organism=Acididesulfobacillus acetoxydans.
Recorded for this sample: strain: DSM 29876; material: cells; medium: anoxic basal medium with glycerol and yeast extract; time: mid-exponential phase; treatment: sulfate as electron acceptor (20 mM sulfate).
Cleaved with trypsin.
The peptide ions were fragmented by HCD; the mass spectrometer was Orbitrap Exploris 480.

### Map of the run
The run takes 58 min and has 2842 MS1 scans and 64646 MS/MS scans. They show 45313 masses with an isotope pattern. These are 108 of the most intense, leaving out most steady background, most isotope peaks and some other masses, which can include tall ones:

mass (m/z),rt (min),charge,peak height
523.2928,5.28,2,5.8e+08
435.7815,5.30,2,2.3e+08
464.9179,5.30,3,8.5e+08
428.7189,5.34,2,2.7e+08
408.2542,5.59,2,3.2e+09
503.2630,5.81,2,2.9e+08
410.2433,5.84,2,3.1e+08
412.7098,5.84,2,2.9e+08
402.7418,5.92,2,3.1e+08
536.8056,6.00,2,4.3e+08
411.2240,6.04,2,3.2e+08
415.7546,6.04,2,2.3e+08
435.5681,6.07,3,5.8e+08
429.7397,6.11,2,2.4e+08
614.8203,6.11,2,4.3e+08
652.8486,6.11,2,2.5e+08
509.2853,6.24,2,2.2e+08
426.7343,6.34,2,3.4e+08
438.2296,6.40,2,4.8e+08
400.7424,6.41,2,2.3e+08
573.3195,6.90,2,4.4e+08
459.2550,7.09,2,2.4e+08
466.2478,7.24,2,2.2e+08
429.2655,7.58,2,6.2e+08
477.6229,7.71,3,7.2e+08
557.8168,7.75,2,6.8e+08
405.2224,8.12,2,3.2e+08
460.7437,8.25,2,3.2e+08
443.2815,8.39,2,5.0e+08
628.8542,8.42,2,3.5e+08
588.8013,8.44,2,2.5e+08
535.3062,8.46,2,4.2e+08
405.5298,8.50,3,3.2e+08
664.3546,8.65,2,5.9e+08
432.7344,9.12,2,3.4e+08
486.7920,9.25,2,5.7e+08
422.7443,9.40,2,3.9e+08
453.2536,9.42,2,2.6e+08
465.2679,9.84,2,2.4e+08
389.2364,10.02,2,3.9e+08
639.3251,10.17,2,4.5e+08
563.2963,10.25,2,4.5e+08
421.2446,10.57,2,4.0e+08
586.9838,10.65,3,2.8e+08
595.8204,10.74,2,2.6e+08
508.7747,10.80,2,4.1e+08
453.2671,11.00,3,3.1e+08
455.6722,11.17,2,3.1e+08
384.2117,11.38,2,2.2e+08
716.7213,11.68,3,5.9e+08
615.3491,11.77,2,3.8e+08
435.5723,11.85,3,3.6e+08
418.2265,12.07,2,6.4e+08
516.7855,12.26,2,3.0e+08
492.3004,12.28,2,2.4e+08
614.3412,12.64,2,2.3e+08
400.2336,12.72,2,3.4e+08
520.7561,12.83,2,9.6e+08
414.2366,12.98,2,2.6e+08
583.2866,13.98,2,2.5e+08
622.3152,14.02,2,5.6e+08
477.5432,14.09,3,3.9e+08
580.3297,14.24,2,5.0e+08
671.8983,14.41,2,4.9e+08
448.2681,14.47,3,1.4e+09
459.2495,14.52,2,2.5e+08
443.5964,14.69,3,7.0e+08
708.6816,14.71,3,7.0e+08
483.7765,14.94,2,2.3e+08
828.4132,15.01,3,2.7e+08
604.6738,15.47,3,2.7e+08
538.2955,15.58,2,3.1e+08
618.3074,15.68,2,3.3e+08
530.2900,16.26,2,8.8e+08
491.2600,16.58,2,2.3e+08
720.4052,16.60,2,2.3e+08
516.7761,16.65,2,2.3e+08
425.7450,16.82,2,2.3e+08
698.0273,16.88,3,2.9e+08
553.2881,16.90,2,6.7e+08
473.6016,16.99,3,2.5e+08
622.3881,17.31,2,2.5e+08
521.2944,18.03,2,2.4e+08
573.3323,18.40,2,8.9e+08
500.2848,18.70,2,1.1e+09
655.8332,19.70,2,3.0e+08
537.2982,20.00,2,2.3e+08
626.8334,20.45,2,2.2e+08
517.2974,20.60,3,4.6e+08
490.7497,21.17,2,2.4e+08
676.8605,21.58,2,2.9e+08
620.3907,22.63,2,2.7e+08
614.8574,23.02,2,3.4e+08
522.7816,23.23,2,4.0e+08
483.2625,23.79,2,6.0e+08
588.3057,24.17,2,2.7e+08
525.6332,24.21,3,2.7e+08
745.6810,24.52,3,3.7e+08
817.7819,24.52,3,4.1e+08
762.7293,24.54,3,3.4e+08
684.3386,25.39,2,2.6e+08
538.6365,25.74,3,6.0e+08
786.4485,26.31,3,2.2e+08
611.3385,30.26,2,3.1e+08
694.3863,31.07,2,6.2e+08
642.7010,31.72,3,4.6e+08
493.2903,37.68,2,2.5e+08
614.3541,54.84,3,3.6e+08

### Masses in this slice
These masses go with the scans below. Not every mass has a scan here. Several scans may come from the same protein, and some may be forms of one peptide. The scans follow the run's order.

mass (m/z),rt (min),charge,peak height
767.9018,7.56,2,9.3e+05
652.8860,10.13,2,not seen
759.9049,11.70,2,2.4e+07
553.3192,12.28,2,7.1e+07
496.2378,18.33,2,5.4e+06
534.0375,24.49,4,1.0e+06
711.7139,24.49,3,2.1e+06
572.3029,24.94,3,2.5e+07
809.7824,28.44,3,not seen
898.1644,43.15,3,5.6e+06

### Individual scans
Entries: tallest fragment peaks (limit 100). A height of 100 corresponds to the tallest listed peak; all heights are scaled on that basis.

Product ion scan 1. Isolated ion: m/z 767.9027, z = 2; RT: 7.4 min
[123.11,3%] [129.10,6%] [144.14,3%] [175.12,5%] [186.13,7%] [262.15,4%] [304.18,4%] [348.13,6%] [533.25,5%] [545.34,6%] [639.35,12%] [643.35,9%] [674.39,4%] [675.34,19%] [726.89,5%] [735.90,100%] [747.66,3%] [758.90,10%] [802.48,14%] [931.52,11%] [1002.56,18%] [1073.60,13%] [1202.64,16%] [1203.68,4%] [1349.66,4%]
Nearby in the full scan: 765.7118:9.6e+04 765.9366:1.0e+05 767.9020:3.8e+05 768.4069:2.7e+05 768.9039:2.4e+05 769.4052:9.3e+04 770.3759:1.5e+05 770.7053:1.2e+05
Leading candidate: GKM[Oxidation]EAAEKEAVLSR
Confidence in the match: very high
Alternative assignments: none close
Labelled peaks:
175.12,y1
262.15,y2
545.34,y5
674.39,y6
802.48,y7
931.52,y8
1002.56,y9
1073.60,y10
1202.64,y11
675.34,y12 2+
186.13,b2
533.25,b5
643.35,y12-CH4SO 2+
735.90,precursor-CH4SO 2+
758.90,precursor-H2O 2+
348.13,internal-M[Oxidation]EA

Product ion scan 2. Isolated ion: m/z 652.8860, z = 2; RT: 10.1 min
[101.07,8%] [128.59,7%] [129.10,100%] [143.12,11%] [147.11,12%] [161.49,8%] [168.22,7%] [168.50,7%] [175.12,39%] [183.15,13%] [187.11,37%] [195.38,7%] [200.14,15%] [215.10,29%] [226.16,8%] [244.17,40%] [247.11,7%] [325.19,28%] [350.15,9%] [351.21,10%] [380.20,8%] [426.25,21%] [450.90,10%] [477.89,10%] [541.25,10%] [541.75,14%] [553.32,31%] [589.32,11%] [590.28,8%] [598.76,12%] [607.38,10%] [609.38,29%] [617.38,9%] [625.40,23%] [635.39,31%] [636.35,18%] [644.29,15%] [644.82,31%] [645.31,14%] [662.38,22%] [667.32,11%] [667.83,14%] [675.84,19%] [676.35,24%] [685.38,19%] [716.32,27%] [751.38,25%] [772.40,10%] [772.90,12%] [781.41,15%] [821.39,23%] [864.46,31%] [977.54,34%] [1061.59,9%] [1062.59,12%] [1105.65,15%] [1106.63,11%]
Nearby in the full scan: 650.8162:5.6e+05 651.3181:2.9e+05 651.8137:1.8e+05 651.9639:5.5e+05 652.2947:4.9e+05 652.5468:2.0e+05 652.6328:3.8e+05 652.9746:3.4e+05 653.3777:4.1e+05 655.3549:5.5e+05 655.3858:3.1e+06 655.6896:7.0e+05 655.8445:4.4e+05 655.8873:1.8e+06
Leading candidate: AKKLLSEAGYPK
Confidence in the match: very high
Alternative assignments: none close
Labelled peaks:
147.11,y1
244.17,y2
751.38,y7
864.46,y8
977.54,y9
1105.65,y10
553.32,y10 2+
617.38,y11 2+
200.14,b2
1061.59,b10
129.10,y1-H2O
226.16,y2-H2O
1062.59,b10 13C

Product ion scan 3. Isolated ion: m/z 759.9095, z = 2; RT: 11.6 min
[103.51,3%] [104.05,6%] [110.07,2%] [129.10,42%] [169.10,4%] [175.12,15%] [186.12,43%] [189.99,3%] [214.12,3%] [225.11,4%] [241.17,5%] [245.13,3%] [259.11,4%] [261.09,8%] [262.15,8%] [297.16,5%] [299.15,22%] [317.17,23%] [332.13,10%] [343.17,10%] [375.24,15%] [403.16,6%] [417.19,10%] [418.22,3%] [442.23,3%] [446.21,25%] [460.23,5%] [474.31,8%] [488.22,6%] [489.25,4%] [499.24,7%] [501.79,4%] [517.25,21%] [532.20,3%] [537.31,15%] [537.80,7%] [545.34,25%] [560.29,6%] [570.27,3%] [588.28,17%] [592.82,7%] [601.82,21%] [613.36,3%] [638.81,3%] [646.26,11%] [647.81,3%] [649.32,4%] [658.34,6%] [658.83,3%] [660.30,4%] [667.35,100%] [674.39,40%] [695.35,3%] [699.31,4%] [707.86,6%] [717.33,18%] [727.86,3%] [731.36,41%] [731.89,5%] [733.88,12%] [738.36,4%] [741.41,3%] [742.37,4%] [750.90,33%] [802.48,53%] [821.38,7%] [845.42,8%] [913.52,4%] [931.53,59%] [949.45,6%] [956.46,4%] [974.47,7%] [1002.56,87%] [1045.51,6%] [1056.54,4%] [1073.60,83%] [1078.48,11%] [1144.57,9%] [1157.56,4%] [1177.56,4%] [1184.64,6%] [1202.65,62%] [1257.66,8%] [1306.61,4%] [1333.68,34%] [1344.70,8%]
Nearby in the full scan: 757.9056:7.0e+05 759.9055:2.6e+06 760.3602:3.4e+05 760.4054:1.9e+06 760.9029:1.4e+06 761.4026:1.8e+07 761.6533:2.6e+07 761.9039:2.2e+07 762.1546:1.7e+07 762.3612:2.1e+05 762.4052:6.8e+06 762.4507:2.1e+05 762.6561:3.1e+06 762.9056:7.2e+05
Against scan 1, this peptide measures about 15.99 Da lighter. Recurring here: that scan's y2, y5, y6, y7, y8, y9, y10 and y11. Moved by the same mass, divided by the ion's charge: scan 1's b5 to 517.25, y12 2+ to 667.35.
Leading candidate: GKMEAAEKEAVLSR
Confidence in the match: very high
Alternative assignments: none close
Labelled peaks:
175.12,y1
262.15,y2
375.24,y3
474.31,y4
545.34,y5
674.39,y6
802.48,y7
931.53,y8
1002.56,y9
501.79,y9 2+
1073.60,y10
537.31,y10 2+
1202.65,y11
601.82,y11 2+
1333.68,y12
667.35,y12 2+
186.12,b2
317.17,b3
446.21,b4
517.25,b5
588.28,b6
717.33,b7
845.42,b8
974.47,b9
1045.51,b10
1144.57,b11
1257.66,b12
1344.70,b13
245.13,y2-NH3
913.52,y8-H2O
1184.64,y11-H2O
592.82,y11-H2O 2+
658.34,y12-H2O 2+
658.83,y12-NH3 2+
169.10,b2-NH3
299.15,b3-H2O
499.24,b5-H2O
570.27,b6-H2O
699.31,b7-H2O
956.46,b9-H2O
418.22,a4
560.29,a6
750.90,precursor-H2O 2+
261.09,internal-ME
332.13,internal-MEA
403.16,internal-MEAA
104.05,immonium M
Looks chimeric with: VNEVEQGEMSAQAK, 2+, precursor 760.36. Ions: b2 214.12, b3 343.17, b4 442.23, y9 949.45, y10 1078.48, y11 1177.56, y12 1306.61

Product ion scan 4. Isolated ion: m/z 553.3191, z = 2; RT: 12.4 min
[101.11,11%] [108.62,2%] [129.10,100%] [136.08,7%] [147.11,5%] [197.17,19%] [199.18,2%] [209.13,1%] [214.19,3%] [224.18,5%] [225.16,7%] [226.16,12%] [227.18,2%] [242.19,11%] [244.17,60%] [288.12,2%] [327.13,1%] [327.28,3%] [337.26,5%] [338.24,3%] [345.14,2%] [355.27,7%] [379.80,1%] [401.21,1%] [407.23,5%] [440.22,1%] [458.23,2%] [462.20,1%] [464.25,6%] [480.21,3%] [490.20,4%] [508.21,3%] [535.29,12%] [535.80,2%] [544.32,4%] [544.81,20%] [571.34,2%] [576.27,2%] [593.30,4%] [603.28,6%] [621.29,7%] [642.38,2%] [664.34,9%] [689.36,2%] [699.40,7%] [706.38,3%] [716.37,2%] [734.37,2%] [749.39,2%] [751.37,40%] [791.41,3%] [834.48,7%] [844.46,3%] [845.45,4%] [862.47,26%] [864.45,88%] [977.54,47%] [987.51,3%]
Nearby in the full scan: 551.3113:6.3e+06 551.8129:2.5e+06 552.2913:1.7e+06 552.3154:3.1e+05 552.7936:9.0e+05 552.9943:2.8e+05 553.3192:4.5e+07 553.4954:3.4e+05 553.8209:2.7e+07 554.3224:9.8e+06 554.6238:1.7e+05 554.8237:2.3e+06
Against scan 2, this peptide measures about 199.13 Da lighter. Shared peaks include scan 2's y1, y2, y7, y8 and y9. Moved by the same mass: that scan's b10 to 862.47 (b8 here).
Leading candidate: KLLSEAGYPK
Confidence in the match: very high
Alternative assignments: none close
Labelled peaks:
147.11,y1
244.17,y2
407.23,y3
464.25,y4
535.29,y5
664.34,y6
751.37,y7
864.45,y8
977.54,y9
242.19,b2
355.27,b3
642.38,b6
699.40,b7
862.47,b8
129.10,y1-H2O
226.16,y2-H2O
224.18,b2-H2O
225.16,b2-NH3
337.26,b3-H2O
338.24,b3-NH3
844.46,b8-H2O
845.45,b8-NH3
101.11,a1
214.19,a2
327.28,a3
834.48,a8
544.32,precursor-H2O 2+
544.81,precursor-NH3 2+
199.18,internal-LL-CO
227.18,internal-LL
345.14,internal-SEAG
136.08,immonium Y

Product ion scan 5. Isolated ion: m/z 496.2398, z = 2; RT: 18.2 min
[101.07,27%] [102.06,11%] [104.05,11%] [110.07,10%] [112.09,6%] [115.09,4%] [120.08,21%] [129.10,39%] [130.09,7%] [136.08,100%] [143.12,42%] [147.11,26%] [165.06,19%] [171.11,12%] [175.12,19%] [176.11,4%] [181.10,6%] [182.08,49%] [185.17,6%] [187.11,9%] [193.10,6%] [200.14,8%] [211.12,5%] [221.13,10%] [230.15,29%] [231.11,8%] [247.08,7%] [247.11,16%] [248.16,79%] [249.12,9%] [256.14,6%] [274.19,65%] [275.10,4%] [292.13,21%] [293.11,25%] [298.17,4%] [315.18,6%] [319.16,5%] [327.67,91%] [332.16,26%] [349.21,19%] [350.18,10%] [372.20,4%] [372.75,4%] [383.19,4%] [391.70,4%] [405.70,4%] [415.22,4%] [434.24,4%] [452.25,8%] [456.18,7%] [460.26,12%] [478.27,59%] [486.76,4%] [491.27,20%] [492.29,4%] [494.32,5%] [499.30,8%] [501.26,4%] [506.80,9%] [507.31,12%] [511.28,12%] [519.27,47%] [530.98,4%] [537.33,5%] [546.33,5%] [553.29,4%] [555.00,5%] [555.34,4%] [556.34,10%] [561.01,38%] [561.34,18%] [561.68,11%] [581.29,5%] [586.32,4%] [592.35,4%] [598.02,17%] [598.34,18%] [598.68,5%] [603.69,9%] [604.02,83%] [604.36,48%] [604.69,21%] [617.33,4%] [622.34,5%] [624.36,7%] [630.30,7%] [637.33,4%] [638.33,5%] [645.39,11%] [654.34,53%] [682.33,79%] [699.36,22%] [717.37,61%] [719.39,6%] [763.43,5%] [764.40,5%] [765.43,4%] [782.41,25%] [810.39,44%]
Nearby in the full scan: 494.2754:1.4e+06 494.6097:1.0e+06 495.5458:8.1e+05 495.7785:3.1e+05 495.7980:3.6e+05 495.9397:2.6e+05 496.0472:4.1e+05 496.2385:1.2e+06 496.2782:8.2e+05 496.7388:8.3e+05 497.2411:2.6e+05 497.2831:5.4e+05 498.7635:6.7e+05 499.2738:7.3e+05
Leading candidate: TGRGFYQY
Confidence in the match: high
Alternative assignments: none close
Labelled peaks:
182.08,y1
315.18,b3
372.20,b4
519.27,b5
682.33,b6
810.39,b7
405.70,b7 2+
292.13,y2-H2O
293.11,y2-NH3
456.18,y3-NH3
501.26,b5-H2O
491.27,a5
654.34,a6
101.07,immonium Q
112.09,immonium R-NH3
120.08,immonium F
136.08,immonium Y

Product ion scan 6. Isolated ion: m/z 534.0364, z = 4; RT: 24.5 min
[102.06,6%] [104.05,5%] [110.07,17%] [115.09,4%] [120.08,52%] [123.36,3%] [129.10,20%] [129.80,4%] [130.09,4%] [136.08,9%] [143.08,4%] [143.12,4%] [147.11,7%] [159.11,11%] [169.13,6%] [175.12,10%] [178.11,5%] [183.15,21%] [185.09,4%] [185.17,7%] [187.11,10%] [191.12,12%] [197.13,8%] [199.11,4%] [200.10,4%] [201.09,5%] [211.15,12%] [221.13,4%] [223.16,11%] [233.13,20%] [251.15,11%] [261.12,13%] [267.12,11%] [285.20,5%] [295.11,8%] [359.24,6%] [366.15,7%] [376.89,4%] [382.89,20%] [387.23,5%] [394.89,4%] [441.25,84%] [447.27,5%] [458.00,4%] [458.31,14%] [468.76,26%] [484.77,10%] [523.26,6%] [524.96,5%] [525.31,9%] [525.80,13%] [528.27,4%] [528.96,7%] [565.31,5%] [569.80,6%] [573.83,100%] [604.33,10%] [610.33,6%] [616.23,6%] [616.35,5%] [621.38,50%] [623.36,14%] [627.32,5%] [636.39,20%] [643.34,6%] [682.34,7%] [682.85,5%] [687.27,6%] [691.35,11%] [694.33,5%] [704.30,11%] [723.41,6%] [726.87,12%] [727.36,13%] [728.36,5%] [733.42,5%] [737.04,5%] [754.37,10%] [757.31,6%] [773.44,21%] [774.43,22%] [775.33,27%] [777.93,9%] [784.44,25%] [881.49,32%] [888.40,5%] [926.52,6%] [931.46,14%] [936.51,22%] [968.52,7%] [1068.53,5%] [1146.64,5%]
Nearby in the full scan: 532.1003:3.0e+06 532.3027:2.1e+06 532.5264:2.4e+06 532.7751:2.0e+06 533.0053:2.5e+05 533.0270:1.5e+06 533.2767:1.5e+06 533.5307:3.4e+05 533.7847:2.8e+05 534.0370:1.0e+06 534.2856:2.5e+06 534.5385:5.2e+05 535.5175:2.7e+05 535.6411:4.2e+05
Leading candidate: QIM[Oxidation]EDAAIVPIYHSKVFR
Confidence in the match: very high
Alternative assignments: none close
Labelled peaks:
175.12,y1
636.39,y5
773.44,y6
387.23,y6 2+
936.51,y7
468.76,y7 2+
525.31,y8 2+
1146.64,y9
573.83,y9 2+
382.89,y9 3+
623.36,y10 2+
704.30,b6
775.33,b7
888.40,b8
565.31,y9-NH3 2+
616.23,b5-NH3
687.27,b6-NH3
757.31,b7-H2O
102.06,immonium E
104.05,immonium M
110.07,immonium H
120.08,immonium F
136.08,immonium Y

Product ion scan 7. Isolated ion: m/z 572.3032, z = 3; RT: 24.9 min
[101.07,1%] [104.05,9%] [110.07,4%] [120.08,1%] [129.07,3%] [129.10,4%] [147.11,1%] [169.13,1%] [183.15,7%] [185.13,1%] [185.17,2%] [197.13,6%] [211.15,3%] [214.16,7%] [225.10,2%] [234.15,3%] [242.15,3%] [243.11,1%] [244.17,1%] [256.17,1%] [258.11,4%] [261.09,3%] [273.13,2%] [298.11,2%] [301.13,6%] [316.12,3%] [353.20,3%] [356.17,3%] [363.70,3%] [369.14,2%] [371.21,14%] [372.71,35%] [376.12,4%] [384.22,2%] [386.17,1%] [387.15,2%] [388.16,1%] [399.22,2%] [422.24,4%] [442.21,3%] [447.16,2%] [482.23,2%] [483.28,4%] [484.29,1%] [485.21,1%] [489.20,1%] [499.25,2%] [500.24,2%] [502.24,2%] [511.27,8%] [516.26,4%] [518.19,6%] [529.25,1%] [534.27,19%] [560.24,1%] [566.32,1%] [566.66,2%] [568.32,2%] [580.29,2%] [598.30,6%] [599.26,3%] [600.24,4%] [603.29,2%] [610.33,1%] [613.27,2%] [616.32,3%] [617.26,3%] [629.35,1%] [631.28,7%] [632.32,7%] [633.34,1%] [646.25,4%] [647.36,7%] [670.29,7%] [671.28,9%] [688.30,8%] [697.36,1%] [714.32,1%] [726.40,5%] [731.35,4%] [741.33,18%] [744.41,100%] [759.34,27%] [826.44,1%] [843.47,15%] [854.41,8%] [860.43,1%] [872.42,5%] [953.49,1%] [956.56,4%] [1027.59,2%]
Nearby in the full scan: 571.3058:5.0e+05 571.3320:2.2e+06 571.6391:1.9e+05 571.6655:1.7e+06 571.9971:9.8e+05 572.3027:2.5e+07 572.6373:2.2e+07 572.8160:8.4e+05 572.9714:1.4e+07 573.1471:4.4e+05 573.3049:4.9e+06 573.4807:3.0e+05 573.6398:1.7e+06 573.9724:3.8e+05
Leading candidate: QIMEDAAIVPIYHSK
Confidence in the match: very high
Alternative assignments: none close
Labelled peaks:
147.11,y1
234.15,y2
371.21,y3
534.27,y4
647.36,y5
744.41,y6
372.71,y6 2+
843.47,y7
422.24,y7 2+
956.56,y8
1027.59,y9
242.15,b2
502.24,b4
617.26,b5
688.30,b6
759.34,b7
872.42,b8
129.10,y1-H2O
353.20,y3-H2O
516.26,y4-H2O
629.35,y5-H2O
726.40,y6-H2O
363.70,y6-H2O 2+
826.44,y7-NH3
356.17,b3-NH3
485.21,b4-NH3
600.24,b5-NH3
670.29,b6-H2O
671.28,b6-NH3
741.33,b7-H2O
854.41,b8-H2O
953.49,b9-H2O
101.07,a1
214.16,a2
731.35,a7
169.13,internal-VP-CO
183.15,internal-PI-CO
185.13,internal-AI
197.13,internal-VP
211.15,internal-PI
225.10,internal-HS
256.17,internal-AAI
258.11,internal-DAA
261.09,internal-ME
273.13,internal-YH-CO
298.11,internal-EDA-H2O
301.13,internal-YH
316.12,internal-EDA
376.12,internal-MED
387.15,internal-EDAA
388.16,internal-YHS
447.16,internal-MEDA
489.20,internal-IMED
511.27,internal-PIYH
598.30,internal-PIYHS
104.05,immonium M
110.07,immonium H

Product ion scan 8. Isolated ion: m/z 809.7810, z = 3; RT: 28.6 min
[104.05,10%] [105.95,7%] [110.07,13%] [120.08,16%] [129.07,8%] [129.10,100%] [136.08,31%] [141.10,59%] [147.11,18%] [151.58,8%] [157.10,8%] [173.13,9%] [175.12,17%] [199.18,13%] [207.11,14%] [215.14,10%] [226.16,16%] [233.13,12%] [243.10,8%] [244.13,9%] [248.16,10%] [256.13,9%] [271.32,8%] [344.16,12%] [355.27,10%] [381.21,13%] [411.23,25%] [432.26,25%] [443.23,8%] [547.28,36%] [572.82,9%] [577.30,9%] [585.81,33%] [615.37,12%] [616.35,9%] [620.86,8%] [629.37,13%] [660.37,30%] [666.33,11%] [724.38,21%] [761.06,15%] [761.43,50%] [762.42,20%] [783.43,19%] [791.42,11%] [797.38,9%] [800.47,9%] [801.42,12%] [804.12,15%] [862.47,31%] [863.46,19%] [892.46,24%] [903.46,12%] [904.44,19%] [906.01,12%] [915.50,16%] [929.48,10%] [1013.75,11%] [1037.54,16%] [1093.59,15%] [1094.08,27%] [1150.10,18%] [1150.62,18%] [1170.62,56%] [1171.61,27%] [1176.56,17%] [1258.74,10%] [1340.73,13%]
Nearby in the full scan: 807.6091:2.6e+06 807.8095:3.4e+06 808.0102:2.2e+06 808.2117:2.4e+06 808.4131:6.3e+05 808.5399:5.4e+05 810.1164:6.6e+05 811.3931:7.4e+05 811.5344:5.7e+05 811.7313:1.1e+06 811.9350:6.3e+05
Relative to scan 4, the neutral mass is about 1321.70 Da heavier. The peaks in common include that scan's b3, b8 and y1.
Leading candidate: KLLSEAGYPKGLPGTYDLIYTK
Confidence in the match: very high
Alternative assignments: none close
Labelled peaks:
147.11,y1
248.16,y2
411.23,y3
915.50,y7
1170.62,y10
585.81,y10 2+
783.43,y14 2+
1093.59,y20 2+
355.27,b3
862.47,b8
572.82,b11 2+
629.37,b12 2+
129.10,y1-H2O
620.86,b12-NH3 2+
256.13,internal-PGT
136.08,immonium Y

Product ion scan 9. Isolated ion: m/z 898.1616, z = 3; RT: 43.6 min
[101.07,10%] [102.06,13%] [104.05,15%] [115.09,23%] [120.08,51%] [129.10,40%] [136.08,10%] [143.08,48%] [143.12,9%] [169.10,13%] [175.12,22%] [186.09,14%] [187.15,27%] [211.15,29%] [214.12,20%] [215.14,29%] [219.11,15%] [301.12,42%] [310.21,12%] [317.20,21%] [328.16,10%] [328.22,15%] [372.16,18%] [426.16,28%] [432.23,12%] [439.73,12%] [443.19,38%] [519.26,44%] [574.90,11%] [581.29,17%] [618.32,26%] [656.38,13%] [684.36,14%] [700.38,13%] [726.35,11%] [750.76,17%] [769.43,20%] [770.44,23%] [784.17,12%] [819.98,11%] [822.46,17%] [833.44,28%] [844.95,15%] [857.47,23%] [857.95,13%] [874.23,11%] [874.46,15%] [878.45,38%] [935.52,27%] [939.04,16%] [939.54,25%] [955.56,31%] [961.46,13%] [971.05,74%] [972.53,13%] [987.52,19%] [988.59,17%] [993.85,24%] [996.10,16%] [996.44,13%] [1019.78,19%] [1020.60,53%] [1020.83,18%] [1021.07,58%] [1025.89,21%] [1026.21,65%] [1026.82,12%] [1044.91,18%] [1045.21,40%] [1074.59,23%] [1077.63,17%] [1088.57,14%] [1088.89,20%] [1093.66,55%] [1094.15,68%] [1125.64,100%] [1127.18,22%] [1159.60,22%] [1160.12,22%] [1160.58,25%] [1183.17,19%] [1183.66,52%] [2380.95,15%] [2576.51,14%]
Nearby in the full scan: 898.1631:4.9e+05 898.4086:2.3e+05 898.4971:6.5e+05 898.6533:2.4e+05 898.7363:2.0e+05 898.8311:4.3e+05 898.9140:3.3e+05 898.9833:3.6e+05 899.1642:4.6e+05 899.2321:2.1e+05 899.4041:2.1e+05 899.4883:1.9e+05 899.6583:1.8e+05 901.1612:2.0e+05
Leading candidate: AAANDPIVANIQAQLKQIGM[Oxidation]NVQLR
Confidence in the match: high
Alternative assignments: none close
Labelled peaks:
175.12,y1
833.44,y7
1074.59,y9
935.52,y16 2+
971.05,y17 2+
1125.64,y20 2+
1183.17,y21 2+
143.08,b2
214.12,b3
328.16,b4
443.19,b5
426.16,b5-NH3
115.09,a2
301.12,internal-AND
310.21,internal-PIV
372.16,internal-AAND
101.07,immonium Q
104.05,immonium M
1183.66,y21 2+ 13C

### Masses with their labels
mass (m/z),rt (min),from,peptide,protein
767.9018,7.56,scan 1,GKM[Oxidation]EAAEKEAVLSR,3-hydroxybutyryl-CoA dehydrogenase (A0A8S0WMD1)
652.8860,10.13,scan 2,AKKLLSEAGYPK,Periplasmic oligopeptide-binding protein (A0A8S0WWL1)
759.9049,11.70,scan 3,GKMEAAEKEAVLSR,3-hydroxybutyryl-CoA dehydrogenase (A0A8S0WMD1)
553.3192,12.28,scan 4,KLLSEAGYPK,Periplasmic oligopeptide-binding protein (A0A8S0WWL1)
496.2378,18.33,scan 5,TGRGFYQY,3-hydroxybutyryl-CoA dehydrogenase (A0A8S0WMD1)
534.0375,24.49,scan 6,QIM[Oxidation]EDAAIVPIYHSKVFR,Periplasmic oligopeptide-binding protein (A0A8S0WWL1)
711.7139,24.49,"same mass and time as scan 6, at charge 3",QIM[Oxidation]EDAAIVPIYHSKVFR,Periplasmic oligopeptide-binding protein (A0A8S0WWL1)
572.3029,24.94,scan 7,QIMEDAAIVPIYHSK,Periplasmic oligopeptide-binding protein (A0A8S0WWL1)
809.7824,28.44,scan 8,KLLSEAGYPKGLPGTYDLIYTK,Periplasmic oligopeptide-binding protein (A0A8S0WWL1)
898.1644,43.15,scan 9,AAANDPIVANIQAQLKQIGM[Oxidation]NVQLR,Periplasmic oligopeptide-binding protein (A0A8S0WWL1)

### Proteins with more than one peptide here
- Scans 1, 3 and 5: 2 peptides of 3-hydroxybutyryl-CoA dehydrogenase (DEACI_1117, A0A8S0WMD1). These scans cover residues 55-68 and 272-279 of its 279 residues.
- Scans 2, 4, 6, 7, 8 and 9: 6 peptides of Periplasmic oligopeptide-binding protein (DEACI_1014, A0A8S0WWL1). These scans cover residues 387-435 and 517-534 of its 569 residues.